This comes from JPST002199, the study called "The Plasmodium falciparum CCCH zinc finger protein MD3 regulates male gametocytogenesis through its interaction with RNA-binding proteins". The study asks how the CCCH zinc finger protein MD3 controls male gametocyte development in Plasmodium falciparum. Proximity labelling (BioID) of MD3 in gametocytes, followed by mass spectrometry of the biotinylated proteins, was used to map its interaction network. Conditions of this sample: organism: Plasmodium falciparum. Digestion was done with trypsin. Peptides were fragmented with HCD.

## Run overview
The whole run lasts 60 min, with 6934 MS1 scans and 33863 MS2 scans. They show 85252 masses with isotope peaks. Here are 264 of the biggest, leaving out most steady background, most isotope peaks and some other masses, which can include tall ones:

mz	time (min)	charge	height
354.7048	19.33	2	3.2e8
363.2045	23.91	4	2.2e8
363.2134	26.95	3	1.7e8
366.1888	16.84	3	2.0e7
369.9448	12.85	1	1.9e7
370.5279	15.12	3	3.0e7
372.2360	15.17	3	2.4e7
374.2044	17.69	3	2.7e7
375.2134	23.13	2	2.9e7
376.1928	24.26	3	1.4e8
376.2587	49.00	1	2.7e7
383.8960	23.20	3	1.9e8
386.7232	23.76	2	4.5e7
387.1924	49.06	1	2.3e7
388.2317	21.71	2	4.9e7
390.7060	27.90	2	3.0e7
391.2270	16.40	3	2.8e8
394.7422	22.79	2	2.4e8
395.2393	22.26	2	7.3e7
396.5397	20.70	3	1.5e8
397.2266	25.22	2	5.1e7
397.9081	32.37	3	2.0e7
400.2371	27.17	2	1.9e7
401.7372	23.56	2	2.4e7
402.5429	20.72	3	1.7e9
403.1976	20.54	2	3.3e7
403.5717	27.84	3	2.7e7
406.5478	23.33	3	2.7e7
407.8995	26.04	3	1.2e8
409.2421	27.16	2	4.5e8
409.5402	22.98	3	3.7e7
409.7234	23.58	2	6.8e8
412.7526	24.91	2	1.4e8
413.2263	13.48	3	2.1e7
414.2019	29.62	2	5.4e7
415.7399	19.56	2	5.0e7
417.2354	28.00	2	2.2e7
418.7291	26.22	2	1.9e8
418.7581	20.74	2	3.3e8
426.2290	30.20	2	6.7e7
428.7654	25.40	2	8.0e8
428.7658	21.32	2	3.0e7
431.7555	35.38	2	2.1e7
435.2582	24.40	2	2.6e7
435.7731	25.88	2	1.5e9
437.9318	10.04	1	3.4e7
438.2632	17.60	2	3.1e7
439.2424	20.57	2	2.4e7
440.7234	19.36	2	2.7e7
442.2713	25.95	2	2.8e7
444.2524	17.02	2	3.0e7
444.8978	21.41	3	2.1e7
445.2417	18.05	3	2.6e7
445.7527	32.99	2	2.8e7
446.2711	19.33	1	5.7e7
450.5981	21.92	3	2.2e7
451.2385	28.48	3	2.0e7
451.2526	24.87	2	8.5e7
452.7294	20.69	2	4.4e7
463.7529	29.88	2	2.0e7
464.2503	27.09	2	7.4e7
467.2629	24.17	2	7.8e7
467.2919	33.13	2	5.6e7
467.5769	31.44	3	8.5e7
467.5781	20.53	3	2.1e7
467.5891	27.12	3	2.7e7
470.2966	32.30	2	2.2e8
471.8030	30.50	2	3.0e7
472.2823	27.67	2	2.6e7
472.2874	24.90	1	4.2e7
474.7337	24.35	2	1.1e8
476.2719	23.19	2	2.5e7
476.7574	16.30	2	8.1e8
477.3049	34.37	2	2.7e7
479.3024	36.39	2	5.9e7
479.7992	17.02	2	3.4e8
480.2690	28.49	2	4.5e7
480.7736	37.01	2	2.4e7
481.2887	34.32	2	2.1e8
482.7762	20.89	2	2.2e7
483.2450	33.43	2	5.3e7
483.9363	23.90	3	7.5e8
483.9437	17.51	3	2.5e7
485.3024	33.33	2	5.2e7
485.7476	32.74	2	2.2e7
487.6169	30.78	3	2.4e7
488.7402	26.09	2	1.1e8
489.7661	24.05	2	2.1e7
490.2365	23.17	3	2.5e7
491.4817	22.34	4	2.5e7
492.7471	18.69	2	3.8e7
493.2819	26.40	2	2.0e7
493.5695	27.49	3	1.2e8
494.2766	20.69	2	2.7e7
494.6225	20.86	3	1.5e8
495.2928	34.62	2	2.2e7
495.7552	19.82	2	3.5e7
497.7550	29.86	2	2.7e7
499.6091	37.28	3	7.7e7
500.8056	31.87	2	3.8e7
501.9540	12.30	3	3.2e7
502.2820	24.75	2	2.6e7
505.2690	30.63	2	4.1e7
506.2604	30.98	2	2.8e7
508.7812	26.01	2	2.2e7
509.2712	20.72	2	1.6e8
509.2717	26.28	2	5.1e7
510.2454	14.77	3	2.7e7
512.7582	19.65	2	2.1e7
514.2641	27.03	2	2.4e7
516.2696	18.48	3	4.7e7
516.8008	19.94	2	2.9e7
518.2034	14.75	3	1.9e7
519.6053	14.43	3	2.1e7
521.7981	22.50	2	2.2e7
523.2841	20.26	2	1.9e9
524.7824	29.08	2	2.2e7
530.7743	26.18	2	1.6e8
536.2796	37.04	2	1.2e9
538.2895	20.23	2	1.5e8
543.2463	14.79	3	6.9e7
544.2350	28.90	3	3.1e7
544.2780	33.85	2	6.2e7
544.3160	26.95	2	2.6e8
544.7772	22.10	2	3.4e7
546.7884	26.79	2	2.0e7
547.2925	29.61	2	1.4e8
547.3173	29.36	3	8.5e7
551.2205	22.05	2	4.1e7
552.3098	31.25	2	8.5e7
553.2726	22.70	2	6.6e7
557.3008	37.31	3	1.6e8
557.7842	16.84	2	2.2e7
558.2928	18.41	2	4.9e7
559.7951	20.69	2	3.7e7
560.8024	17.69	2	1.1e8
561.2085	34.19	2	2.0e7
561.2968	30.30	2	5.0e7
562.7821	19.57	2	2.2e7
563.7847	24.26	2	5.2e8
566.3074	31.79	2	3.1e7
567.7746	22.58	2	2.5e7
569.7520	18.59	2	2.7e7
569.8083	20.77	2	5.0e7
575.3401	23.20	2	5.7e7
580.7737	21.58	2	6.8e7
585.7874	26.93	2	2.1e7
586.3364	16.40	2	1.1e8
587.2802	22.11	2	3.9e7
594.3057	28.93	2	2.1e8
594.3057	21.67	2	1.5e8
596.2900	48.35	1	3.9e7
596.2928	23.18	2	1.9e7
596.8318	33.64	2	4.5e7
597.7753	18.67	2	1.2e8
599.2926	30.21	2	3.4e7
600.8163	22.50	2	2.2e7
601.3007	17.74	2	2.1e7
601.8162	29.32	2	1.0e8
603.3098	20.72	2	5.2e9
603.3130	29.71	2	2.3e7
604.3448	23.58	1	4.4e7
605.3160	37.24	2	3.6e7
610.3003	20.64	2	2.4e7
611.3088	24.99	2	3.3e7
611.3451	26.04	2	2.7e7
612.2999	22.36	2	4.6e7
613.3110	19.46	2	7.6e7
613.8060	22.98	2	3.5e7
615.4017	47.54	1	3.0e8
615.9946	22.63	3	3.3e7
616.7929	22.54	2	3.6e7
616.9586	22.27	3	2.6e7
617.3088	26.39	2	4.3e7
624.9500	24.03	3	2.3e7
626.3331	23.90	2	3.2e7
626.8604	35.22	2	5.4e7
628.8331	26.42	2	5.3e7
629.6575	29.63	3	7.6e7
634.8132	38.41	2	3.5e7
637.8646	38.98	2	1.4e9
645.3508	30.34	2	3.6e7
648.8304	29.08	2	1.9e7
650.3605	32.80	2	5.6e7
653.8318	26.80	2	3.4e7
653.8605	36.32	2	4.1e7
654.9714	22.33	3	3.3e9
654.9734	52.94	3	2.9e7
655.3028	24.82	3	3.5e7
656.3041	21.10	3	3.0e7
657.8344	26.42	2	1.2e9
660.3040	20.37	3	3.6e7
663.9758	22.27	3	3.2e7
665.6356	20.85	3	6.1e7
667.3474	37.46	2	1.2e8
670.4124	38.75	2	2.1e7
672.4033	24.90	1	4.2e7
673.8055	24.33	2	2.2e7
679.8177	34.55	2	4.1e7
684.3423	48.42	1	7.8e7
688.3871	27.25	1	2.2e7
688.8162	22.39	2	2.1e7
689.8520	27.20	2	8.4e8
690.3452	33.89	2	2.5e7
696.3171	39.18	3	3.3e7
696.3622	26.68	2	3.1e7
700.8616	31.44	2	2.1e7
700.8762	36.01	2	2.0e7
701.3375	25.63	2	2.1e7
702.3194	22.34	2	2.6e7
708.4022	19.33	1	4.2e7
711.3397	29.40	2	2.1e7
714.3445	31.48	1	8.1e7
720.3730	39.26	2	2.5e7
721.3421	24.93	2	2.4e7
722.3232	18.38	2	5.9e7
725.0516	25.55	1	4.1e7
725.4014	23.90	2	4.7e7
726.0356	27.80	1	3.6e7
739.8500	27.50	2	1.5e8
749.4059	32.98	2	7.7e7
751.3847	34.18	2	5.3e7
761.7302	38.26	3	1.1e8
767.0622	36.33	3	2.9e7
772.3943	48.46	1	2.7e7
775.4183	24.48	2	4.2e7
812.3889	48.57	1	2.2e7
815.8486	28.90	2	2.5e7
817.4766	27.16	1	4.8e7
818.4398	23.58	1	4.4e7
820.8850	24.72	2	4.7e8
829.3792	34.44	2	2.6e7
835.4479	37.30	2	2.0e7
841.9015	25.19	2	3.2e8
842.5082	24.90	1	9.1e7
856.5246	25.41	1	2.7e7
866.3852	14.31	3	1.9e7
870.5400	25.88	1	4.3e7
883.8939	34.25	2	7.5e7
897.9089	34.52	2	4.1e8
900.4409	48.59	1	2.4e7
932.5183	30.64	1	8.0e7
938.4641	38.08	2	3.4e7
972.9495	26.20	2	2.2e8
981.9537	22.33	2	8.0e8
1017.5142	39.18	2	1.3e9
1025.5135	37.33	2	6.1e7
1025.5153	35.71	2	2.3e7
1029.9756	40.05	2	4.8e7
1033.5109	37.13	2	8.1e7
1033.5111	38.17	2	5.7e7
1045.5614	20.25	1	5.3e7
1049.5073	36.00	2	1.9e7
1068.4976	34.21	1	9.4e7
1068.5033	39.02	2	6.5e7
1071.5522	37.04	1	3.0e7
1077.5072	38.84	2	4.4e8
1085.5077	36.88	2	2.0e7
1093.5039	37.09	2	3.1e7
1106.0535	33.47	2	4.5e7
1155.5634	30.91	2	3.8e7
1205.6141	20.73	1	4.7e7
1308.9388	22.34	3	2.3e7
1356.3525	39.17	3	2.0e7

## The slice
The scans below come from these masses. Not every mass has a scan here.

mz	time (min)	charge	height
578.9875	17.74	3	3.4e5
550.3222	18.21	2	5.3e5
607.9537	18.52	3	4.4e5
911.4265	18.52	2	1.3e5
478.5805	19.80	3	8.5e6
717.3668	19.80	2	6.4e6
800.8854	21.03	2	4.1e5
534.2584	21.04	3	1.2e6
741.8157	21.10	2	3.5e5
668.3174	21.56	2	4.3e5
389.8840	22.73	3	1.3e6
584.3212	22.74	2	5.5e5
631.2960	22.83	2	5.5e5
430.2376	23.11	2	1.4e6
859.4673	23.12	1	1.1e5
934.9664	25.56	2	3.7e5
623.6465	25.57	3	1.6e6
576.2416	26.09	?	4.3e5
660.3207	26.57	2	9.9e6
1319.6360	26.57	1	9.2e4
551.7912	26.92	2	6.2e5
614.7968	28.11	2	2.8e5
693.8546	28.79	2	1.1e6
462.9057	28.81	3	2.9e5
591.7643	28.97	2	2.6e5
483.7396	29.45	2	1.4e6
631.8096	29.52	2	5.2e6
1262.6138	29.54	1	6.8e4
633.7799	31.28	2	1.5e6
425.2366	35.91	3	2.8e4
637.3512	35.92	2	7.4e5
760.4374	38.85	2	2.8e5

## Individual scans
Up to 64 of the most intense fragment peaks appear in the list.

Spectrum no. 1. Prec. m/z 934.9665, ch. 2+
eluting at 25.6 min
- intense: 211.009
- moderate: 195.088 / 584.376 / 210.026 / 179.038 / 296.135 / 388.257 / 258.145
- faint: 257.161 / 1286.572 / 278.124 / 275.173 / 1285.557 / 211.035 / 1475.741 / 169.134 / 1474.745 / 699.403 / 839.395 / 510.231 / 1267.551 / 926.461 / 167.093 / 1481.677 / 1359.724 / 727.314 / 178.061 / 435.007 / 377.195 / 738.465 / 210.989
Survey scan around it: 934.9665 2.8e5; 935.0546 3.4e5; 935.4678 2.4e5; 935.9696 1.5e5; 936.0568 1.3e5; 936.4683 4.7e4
Annotation: {"y2": 275.173, "y3": 388.257, "y5": 584.376, "y6": 699.403, "y12": 1359.724, "y13": 1474.745, "b2": 195.088, "b3": 296.135, "b5": 510.231, "b8": 839.395, "b12": 1285.557, "b14": 1481.677, "y2-H2O": 257.161, "y2-NH3": 258.145, "b3-H2O": 278.124, "b4-H2O": 377.195, "b12-H2O": 1267.551, "a2": 167.093, "p-NH3 2+": 926.461, "y13 M+1": 1475.741}
ID: GHTVDSELTTEDPVIQK
Certainty: 0.99

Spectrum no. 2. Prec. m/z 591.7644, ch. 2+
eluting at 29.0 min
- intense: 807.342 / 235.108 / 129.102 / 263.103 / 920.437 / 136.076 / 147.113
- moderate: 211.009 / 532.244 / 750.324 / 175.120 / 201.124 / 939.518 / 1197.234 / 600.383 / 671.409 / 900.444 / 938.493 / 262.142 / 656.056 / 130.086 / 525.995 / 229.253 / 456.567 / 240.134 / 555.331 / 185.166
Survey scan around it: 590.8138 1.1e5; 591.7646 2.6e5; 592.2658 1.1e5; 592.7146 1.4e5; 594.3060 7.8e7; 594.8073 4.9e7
Annotation: {"y1": 175.120, "y4": 532.244, "y6": 750.324, "y7": 807.342, "y8": 920.437, "b2": 263.103, "a2": 235.108}
ID: DFLGSMENNR
Certainty: 0.99

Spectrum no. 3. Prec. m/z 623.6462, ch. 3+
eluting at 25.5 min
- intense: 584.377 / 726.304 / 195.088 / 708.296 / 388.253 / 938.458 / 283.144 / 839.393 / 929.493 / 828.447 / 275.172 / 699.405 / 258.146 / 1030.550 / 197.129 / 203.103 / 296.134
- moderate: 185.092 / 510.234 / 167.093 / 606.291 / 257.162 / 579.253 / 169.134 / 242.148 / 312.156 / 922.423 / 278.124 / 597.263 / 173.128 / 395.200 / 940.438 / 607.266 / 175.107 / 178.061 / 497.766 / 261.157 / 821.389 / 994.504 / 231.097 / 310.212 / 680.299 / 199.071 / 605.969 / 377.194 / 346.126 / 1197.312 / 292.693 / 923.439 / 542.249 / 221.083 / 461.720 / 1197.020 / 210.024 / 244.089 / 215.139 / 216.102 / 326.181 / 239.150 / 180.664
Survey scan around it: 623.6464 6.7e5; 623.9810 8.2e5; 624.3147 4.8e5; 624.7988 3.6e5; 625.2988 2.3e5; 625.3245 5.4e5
Same neutral mass as scan 1, at another charge and at about the same time. The peaks in common include scan 1's b2, b3, b5, b8, y2, y3, y5 and y6.
Annotation: {"y2": 275.172, "y3": 388.253, "y5": 584.377, "y5 2+": 292.693, "y6": 699.405, "y7": 828.447, "y8": 929.493, "y9": 1030.550, "b2": 195.088, "b3": 296.134, "b4": 395.200, "b5": 510.234, "b6": 597.263, "b7": 726.304, "b8": 839.393, "b9": 940.438, "y2-H2O": 257.162, "y2-NH3": 258.146, "b3-H2O": 278.124, "b4-H2O": 377.194, "b6-H2O": 579.253, "b7-H2O": 708.296, "b8-H2O": 821.389, "b9-H2O": 922.423, "b9-H2O 2+": 461.720, "a2": 167.093, "int. PV-CO": 169.134, "int. TT-CO": 175.107, "int. TT-H2O": 185.092, "int. PV": 197.129, "int. TT": 203.103, "int. LT": 215.139, "int. TE": 231.097, "int. IQ": 242.148, "int. PVI": 310.212, "int. DPV": 312.156, "int. TED": 346.126}
ID: GHTVDSELTTEDPVIQK
Certainty: 0.99

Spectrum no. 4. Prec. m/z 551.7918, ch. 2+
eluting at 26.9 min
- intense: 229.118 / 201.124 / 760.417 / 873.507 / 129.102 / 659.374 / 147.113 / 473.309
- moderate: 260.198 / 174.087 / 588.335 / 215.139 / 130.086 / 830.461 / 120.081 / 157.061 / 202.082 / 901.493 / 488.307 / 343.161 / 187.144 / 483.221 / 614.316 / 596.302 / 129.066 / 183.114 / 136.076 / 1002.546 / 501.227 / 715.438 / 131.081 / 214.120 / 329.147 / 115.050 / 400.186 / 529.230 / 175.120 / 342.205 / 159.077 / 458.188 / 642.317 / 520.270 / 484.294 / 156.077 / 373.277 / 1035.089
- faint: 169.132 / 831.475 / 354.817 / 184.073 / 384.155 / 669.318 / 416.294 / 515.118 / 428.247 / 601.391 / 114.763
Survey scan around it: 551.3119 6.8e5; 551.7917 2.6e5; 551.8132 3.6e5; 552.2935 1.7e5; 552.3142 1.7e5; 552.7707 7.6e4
Annotation: {"y1": 147.113, "y2": 260.198, "y3": 373.277, "y4": 488.307, "y5": 601.391, "y6": 715.438, "y7": 830.461, "y8": 901.493, "b2": 202.082, "y1-H2O": 129.102, "y1-NH3": 130.086, "b2-H2O": 184.073, "a2": 174.087}
ID: NSADNIDIIK
Certainty: 0.99
Probable co-eluting peptide: VELTADGGVIK [z=2] - b2 229.118, b3 342.205, y5 473.309, y6 588.335, y7 659.374, y8 760.417, y9 873.507, y10 1002.546

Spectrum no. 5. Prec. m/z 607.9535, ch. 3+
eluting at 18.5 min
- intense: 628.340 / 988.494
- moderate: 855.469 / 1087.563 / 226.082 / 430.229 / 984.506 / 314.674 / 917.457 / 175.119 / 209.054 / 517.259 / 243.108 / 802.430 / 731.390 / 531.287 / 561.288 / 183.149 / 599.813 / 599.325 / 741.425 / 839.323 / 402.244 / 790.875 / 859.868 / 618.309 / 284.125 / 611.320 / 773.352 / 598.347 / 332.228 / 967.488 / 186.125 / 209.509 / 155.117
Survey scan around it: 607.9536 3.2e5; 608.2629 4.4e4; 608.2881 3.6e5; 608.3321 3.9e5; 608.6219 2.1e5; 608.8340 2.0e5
Annotation: {"y1": 175.119, "y3": 402.244, "y4": 531.287, "y5": 628.340, "y5 2+": 314.674, "y6": 741.425, "y7": 855.469, "y8": 984.506, "y9 2+": 561.288, "b2": 243.108, "y5-NH3": 611.320, "y8-NH3": 967.488, "b2-NH3": 226.082}
ID: NQNQTDHENLPEQVR
Certainty: 0.99

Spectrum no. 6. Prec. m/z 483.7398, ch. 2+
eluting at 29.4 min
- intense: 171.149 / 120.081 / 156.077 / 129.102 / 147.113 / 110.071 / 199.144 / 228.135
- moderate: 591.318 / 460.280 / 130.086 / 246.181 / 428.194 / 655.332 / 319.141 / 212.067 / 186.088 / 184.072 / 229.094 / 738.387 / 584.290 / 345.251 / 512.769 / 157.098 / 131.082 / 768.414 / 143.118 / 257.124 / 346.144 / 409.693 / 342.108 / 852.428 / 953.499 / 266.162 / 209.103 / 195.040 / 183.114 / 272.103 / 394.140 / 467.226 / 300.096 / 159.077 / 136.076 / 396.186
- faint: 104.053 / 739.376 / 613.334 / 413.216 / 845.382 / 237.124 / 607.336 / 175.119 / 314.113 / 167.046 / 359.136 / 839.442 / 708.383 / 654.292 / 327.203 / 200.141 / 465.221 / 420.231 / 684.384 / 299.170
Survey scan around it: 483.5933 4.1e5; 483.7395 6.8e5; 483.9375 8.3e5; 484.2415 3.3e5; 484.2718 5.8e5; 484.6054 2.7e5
Annotation: {"y1": 147.113, "y2": 246.181, "y3": 345.251, "y4": 460.280, "y5": 591.318, "y6": 738.387, "y7": 852.428, "b2": 229.094, "y1-H2O": 129.102, "y1-NH3": 130.086, "b2-NH3": 212.067, "b3-NH3": 359.136, "int. MDV": 346.144, "int. FMD": 394.140, "immonium M": 104.053, "immonium F": 120.081}
ID: NNFMDVVK
Certainty: 0.99

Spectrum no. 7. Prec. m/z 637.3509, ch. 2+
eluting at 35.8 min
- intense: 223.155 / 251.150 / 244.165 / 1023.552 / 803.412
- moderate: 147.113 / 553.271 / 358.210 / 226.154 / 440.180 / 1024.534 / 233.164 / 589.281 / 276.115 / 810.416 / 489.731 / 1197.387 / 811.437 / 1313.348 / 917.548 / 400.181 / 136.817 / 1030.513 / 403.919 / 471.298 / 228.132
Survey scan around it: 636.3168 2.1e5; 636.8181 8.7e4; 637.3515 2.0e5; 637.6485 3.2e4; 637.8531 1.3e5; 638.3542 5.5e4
Annotation: {"y1": 147.113, "y2": 244.165, "y3": 358.210, "y4": 471.298, "y8": 1023.552, "b2": 251.150, "b6": 803.412, "y2-H2O": 226.154, "a2": 223.155, "int. FEY": 440.180}
ID: HLFEYLLNPK
Certainty: 0.99

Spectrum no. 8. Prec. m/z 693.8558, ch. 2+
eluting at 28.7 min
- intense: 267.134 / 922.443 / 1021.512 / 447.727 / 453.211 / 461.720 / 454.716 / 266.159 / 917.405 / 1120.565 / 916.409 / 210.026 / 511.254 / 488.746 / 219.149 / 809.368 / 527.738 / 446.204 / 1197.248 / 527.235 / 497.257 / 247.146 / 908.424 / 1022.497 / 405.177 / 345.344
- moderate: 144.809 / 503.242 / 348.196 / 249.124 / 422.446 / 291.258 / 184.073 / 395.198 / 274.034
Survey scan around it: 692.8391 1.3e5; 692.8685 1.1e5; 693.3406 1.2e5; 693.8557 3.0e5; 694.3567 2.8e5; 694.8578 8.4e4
Annotation: {"y2": 267.134, "b2": 266.159, "b3": 395.198, "b7": 809.368, "b7 2+": 405.177, "b8": 922.443, "b8 2+": 461.720, "b9": 1021.512, "b9 2+": 511.254, "b10": 1120.565, "y2-H2O": 249.124, "y3-H2O": 348.196, "b8-NH3 2+": 453.211}
ID: HKENNEGIVVFT
Certainty: 0.99

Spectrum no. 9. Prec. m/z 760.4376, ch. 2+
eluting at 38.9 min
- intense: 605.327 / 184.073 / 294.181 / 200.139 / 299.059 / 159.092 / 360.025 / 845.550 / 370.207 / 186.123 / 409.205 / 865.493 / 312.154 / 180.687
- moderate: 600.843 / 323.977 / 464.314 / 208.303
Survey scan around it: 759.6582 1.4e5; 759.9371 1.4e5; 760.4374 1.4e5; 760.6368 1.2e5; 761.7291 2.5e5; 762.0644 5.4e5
Annotation: {"y2": 294.181, "y3": 409.205, "y5": 605.327, "y7": 865.493, "b2": 200.139, "int. PVD": 312.154}
ID: AKNVQIFLPVDFK with an M+1 precursor
Certainty: 0.80
Other possibilities: anything else (0.20)

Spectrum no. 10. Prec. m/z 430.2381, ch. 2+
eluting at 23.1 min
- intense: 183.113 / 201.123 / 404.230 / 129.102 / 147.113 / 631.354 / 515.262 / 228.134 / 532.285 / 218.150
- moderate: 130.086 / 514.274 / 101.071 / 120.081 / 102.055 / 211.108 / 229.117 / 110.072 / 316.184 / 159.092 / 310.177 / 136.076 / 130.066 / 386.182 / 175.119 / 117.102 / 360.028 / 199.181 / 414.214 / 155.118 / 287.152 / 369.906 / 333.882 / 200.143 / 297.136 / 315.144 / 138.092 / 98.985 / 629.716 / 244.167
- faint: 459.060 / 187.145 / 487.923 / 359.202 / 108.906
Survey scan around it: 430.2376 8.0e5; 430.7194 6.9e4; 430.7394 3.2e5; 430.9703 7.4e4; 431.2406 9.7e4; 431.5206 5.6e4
Annotation: {"y1": 147.113, "y2": 218.150, "y3": 404.230, "y4": 532.285, "y5": 631.354, "y5 2+": 316.184, "b2": 229.117, "y1-H2O": 129.102, "y1-NH3": 130.086, "y4-H2O": 514.274, "y4-NH3": 515.262, "b2-H2O": 211.108, "b3-H2O": 310.177, "a1": 102.055, "a2": 201.123, "int. VQ": 228.134, "int. QW-CO": 287.152, "int. QW": 315.144, "int. QWA": 386.182, "int. VQW": 414.214, "immonium Q": 101.071, "immonium W": 159.092}
ID: EVVQWAK
Certainty: 0.99

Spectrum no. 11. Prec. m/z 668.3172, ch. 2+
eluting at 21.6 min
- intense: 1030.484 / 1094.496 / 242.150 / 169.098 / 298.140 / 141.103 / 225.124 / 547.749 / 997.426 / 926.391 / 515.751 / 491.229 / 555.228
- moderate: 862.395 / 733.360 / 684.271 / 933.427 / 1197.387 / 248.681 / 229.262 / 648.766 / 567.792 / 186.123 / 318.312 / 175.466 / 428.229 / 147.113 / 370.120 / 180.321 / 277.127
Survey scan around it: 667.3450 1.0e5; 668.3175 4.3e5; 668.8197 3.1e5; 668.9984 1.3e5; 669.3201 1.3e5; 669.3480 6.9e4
Annotation: {"y1": 147.113, "y4": 555.228, "y5": 684.271, "y7": 926.391, "y8": 997.426, "y9": 1094.496, "y9 2+": 547.749, "b2": 242.150, "y2-NH3": 277.127, "y4-CH4SO": 491.229, "y6-CH4SO": 733.360, "y7-CH4SO": 862.395, "y9-CH4SO": 1030.484, "y9-CH4SO 2+": 515.751, "b2-NH3": 225.124, "int. PA-CO": 141.103, "int. PA": 169.098, "int. PAE": 298.140}
ID: LQPAEIETC(cam)M(ox)K
Certainty: 0.99

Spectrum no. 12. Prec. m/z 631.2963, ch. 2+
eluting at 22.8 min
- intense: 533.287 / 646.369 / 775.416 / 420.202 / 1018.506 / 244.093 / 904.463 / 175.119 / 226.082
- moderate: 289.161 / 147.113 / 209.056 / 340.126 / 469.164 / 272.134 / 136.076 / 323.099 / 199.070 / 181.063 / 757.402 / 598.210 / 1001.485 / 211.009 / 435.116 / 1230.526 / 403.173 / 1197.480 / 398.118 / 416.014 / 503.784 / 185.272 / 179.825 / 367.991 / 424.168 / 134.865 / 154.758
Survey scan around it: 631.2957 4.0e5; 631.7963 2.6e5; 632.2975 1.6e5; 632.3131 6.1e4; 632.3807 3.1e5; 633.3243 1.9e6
Annotation: {"y1": 175.119, "y2": 289.161, "y3": 420.202, "y4": 533.287, "y5": 646.369, "y6": 775.416, "y7": 904.463, "y8": 1018.506, "b2": 244.093, "y2-NH3": 272.134, "y3-NH3": 403.173, "y6-H2O": 757.402, "y8-NH3": 1001.485, "b2-H2O": 226.082, "b3-H2O": 340.126, "b4-H2O": 469.164, "b5-H2O": 598.210}
ID: ENNEEIIMNR
Certainty: 0.99

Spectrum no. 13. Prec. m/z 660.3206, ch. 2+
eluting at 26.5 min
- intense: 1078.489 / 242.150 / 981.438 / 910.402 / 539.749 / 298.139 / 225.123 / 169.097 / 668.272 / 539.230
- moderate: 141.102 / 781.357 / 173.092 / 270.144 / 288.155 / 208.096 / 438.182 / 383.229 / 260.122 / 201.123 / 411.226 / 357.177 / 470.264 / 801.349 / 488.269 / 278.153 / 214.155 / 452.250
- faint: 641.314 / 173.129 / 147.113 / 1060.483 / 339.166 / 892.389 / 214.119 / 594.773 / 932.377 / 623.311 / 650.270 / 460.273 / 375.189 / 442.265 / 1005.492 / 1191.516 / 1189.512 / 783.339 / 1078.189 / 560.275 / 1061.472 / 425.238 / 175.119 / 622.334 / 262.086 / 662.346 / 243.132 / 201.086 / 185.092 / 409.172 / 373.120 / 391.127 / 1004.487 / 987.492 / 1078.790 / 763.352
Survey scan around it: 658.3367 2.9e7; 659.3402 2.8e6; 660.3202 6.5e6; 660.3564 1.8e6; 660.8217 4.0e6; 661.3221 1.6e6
Compared with scan 11, this peptide measures about 15.99 Da lighter. Shared peaks include that scan's b2 and y1. Shifted by that mass: scan 11's y4 to 539.230, y5 to 668.272, y7 to 910.402, y8 to 981.438, y9 to 1078.489.
Annotation: {"y1": 147.113, "y2": 278.153, "y3": 438.182, "y4": 539.230, "y5": 668.272, "y6": 781.357, "y7": 910.402, "y8": 981.438, "y9": 1078.489, "y9 2+": 539.749, "b2": 242.150, "y5-H2O": 650.270, "y6-H2O": 763.352, "y7-H2O": 892.389, "y9-H2O": 1060.483, "y9-NH3": 1061.472, "y10-NH3": 1189.512, "y10-H2O 2+": 594.773, "b2-NH3": 225.123, "a2": 214.155, "int. PA-CO": 141.102, "int. PA": 169.097, "int. AE-CO": 173.092, "int. AE": 201.086, "int. EI": 243.132, "int. TC(cam)": 262.086, "int. PAE": 298.139, "int. ETC(cam)-H2O": 373.120, "int. ETC(cam)": 391.127, "int. PAEI": 411.226, "int. PAEIET": 641.314}
ID: LQPAEIETC(cam)MK
Certainty: 0.99

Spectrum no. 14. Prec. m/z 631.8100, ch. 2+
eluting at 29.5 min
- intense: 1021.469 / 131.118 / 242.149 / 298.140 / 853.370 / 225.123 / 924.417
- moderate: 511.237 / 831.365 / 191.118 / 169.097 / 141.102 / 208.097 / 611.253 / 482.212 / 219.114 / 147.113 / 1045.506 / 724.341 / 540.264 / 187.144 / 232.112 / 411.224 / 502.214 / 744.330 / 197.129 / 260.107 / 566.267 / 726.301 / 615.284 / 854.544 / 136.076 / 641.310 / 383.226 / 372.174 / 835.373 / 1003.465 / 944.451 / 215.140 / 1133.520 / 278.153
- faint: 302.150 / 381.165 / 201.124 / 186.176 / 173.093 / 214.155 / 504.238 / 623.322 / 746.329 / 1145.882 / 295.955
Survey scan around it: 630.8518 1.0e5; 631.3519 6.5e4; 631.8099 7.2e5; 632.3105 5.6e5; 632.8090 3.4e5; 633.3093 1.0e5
Against scan 13, this peptide measures about 57.02 Da lighter. The peaks in common include that scan's b2, y1 and y2. Shifted by that mass: that scan's y3 to 381.165, y4 to 482.212, y5 to 611.253, y6 to 724.341, y7 to 853.370.
Annotation: {"y1": 147.113, "y2": 278.153, "y3": 381.165, "y4": 482.212, "y5": 611.253, "y6": 724.341, "y7": 853.370, "y8": 924.417, "y9": 1021.469, "y9 2+": 511.237, "b2": 242.149, "y7-H2O": 835.373, "y9-H2O": 1003.465, "y10-H2O 2+": 566.267, "b2-NH3": 225.123, "a2": 214.155, "int. PA-CO": 141.102, "int. PA": 169.097, "int. PAE": 298.140, "int. EIE": 372.174, "int. PAEI": 411.224, "int. PAEIE": 540.264, "int. PAEIET": 641.310}
ID: LQPAEIETCMK
Certainty: 0.99

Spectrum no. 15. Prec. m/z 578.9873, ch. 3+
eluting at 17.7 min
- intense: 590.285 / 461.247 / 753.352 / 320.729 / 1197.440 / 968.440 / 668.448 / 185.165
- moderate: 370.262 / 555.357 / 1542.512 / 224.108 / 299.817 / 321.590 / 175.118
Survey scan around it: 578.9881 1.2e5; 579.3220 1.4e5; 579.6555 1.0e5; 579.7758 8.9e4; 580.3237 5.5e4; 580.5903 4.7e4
Annotation: {"y1": 175.118, "y4": 461.247, "y5": 590.285, "y6": 753.352, "y8": 968.440, "b6": 555.357, "b7": 668.448}
ID: AGKKAVIVNTYEGQTR
Certainty: 0.90

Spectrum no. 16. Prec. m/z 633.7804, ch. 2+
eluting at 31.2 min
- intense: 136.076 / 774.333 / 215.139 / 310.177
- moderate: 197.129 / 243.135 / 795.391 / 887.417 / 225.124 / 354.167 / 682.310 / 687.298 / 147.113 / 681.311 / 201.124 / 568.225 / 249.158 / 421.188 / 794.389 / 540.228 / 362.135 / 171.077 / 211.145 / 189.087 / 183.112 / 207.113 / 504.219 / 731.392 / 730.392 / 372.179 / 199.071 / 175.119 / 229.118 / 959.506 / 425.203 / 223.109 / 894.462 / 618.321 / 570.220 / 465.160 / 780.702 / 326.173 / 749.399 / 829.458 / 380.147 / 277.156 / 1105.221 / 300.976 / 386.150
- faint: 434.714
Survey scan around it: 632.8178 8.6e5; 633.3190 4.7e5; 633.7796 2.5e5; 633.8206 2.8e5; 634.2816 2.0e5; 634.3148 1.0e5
Annotation: {"y1": 147.113, "y2": 310.177, "y3": 425.203, "y4": 540.228, "y5": 687.298, "y6": 774.333, "y7": 887.417, "b3": 380.147, "b2-H2O": 199.071, "b3-H2O": 362.135, "a2": 189.087, "int. SFDD": 465.160, "immonium Y": 136.076}
ID: ESYLSFDDYK
Certainty: 0.99

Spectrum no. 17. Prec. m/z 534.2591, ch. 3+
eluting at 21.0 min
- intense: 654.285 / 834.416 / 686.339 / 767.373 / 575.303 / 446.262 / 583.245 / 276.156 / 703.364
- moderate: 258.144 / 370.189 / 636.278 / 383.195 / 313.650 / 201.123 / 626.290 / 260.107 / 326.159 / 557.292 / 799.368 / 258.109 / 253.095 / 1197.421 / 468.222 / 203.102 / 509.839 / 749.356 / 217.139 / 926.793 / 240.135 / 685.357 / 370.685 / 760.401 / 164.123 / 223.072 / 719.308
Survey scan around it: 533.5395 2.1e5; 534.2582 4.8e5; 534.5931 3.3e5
Annotation: {"y2": 276.156, "y4": 446.262, "y5": 575.303, "y6": 703.364, "y7": 834.416, "b2": 203.102, "b4": 468.222, "b5": 583.245, "b6": 654.285, "b7": 767.373, "y2-H2O": 258.144, "y5-H2O": 557.292, "y6-H2O": 685.357, "y6-NH3": 686.339, "b6-H2O": 636.278, "b7-H2O": 749.356, "a6": 626.290, "int. HD": 253.095, "int. QE": 258.109, "int. MQ": 260.107}
ID: TTQHDAIMQEGIEK
Certainty: 0.99

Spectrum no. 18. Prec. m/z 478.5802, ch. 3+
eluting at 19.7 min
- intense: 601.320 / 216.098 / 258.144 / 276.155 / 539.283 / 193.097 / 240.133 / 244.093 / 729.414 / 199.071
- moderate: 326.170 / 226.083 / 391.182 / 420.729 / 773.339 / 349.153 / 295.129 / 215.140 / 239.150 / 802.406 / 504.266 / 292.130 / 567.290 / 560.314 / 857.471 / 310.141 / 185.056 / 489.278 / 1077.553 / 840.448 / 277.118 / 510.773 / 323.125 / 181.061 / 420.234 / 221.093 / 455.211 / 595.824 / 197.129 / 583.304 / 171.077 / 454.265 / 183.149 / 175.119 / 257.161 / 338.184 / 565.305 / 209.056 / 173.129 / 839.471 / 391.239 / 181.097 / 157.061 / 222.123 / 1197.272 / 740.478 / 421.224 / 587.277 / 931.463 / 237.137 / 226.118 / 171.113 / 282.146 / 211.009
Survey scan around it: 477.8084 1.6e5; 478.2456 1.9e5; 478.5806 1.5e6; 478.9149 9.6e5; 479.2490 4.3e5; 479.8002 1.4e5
Annotation: {"y2": 276.155, "y3": 391.182, "y4": 504.266, "y5": 601.320, "y6": 729.414, "y7": 857.471, "y8 2+": 510.773, "y9": 1077.553, "y9 2+": 539.283, "y10 2+": 595.824, "b2": 244.093, "y2-H2O": 258.144, "y5-H2O": 583.304, "y7-NH3": 840.448, "y7-H2O 2+": 420.234, "y7-NH3 2+": 420.729, "b2-H2O": 226.083, "a2": 216.098, "int. IG": 171.113, "int. GY-CO": 193.097, "int. GY": 221.093, "int. QK": 257.161, "int. YQ": 292.130, "int. PLD": 326.170, "int. GYQ": 349.153, "int. KPLD": 454.265, "int. PLDE": 455.211}
ID: NEIGYQKPLDEK
Certainty: 0.99

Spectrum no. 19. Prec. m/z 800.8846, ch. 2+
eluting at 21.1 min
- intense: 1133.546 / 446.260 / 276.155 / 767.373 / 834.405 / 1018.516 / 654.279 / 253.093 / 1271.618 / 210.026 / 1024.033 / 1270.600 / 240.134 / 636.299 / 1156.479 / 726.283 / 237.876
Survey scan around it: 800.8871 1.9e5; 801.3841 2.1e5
Same neutral mass as scan 17, at another charge and at about the same time. The peaks in common include that scan's b6, b7, y2, y4 and y7.
Annotation: {"y2": 276.155, "y4": 446.260, "y7": 834.405, "y9": 1018.516, "y10": 1133.546, "y11": 1270.600, "b6": 654.279, "b7": 767.373, "int. HD": 253.093}
ID: TTQHDAIMQEGIEK
Certainty: 0.99

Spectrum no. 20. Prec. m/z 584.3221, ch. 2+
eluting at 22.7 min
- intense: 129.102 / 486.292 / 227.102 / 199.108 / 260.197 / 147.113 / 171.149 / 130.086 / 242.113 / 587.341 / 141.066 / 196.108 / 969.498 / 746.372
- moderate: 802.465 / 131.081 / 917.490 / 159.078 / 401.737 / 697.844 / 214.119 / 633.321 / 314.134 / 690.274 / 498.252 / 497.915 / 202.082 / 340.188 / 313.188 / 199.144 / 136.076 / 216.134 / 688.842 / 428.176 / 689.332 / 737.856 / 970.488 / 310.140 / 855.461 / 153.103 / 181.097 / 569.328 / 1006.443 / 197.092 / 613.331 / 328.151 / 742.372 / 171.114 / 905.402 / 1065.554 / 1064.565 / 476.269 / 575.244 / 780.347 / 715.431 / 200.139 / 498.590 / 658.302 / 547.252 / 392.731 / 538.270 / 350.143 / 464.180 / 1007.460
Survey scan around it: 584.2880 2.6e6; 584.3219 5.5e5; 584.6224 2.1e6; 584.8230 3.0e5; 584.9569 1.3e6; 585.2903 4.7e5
Annotation: {"y1": 147.113, "y4": 476.269, "y5": 613.331, "y6": 742.372, "y7": 855.461, "y8": 969.498, "b2": 199.144, "b3": 313.188, "y1-H2O": 129.102, "y1-NH3": 130.086, "a2": 171.149}
ID: VVNIEHTLDK
Certainty: 0.99
Probable co-eluting peptide: GTTPESNFDSKTPEIK [z=3] - b2 159.078, y2 260.197, y4 486.292, y5 587.341, y6 715.431, y7 802.465, y8 917.490, y9 1064.565

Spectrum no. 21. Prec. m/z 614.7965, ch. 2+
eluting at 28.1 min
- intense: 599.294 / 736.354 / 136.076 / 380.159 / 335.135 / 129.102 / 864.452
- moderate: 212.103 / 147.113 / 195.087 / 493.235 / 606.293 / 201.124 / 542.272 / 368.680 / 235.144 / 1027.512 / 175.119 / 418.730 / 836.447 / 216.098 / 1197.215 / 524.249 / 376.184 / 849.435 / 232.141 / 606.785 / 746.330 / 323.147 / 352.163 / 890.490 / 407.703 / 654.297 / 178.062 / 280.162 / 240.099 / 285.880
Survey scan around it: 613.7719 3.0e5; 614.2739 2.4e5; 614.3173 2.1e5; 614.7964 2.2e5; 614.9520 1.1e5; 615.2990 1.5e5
Annotation: {"y1": 175.119, "y2": 232.141, "y4": 542.272, "y5": 599.294, "y6": 736.354, "y6 2+": 368.680, "y7": 849.435, "b4": 380.159, "a4": 352.163, "int. HG": 195.087, "int. PN": 212.103, "immonium Y": 136.076}
ID: (pyro)-QGPNLHGFYGR
Certainty: 0.99

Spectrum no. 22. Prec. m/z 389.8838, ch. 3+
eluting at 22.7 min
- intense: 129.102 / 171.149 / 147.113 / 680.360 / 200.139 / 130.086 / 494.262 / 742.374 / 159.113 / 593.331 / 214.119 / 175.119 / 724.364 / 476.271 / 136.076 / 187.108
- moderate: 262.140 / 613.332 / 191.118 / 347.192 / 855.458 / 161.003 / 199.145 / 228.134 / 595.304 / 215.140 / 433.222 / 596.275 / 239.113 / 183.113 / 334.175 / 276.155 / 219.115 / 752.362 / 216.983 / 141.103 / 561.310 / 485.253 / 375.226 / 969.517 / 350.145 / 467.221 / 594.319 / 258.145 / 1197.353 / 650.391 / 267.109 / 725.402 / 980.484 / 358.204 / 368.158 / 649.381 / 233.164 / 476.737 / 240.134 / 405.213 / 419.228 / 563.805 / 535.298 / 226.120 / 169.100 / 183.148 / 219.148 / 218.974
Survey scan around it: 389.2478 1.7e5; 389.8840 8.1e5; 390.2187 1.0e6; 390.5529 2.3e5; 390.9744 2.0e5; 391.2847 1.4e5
Same neutral mass as scan 20, at another charge and at about the same time. Shared peaks include scan 20's b2, y1, y4, y5, y6 and y7.
Annotation: {"y1": 147.113, "y2": 262.140, "y3": 375.226, "y4": 476.271, "y5": 613.332, "y6": 742.374, "y7": 855.458, "y8 2+": 485.253, "b2": 199.145, "y1-H2O": 129.102, "y1-NH3": 130.086, "y6-H2O": 724.364, "y7-H2O 2+": 419.228, "y8-NH3 2+": 476.737, "a2": 171.149, "int. EHT-H2O": 350.145, "int. EHT": 368.158}
ID: VVNIEHTLDK
Certainty: 0.99

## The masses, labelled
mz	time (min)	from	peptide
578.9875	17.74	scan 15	AGKKAVIVNTYEGQTR
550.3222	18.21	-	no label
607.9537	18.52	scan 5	NQNQTDHENLPEQVR
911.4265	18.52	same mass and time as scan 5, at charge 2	NQNQTDHENLPEQVR
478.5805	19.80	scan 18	NEIGYQKPLDEK
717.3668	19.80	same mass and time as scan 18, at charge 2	NEIGYQKPLDEK
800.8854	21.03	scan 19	TTQHDAIMQEGIEK
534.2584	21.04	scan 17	TTQHDAIMQEGIEK
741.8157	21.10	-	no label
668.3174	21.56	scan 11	LQPAEIETC(cam)M(ox)K
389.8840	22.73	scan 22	VVNIEHTLDK
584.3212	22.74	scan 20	VVNIEHTLDK
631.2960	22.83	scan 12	ENNEEIIMNR
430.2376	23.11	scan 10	EVVQWAK
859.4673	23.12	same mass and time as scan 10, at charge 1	EVVQWAK
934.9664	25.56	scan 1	GHTVDSELTTEDPVIQK
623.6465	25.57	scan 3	GHTVDSELTTEDPVIQK
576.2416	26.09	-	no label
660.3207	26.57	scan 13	LQPAEIETC(cam)MK
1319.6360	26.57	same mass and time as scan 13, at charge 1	LQPAEIETC(cam)MK
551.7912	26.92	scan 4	NSADNIDIIK
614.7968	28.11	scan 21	(pyro)-QGPNLHGFYGR
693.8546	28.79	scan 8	HKENNEGIVVFT
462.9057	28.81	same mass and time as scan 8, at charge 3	HKENNEGIVVFT
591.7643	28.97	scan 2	DFLGSMENNR
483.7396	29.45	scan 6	NNFMDVVK
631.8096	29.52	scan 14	LQPAEIETCMK
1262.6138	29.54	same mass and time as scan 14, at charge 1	LQPAEIETCMK
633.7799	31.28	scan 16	ESYLSFDDYK
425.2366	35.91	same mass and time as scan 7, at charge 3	HLFEYLLNPK
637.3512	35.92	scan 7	HLFEYLLNPK
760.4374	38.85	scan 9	AKNVQIFLPVDFK with an M+1 precursor (uncertain)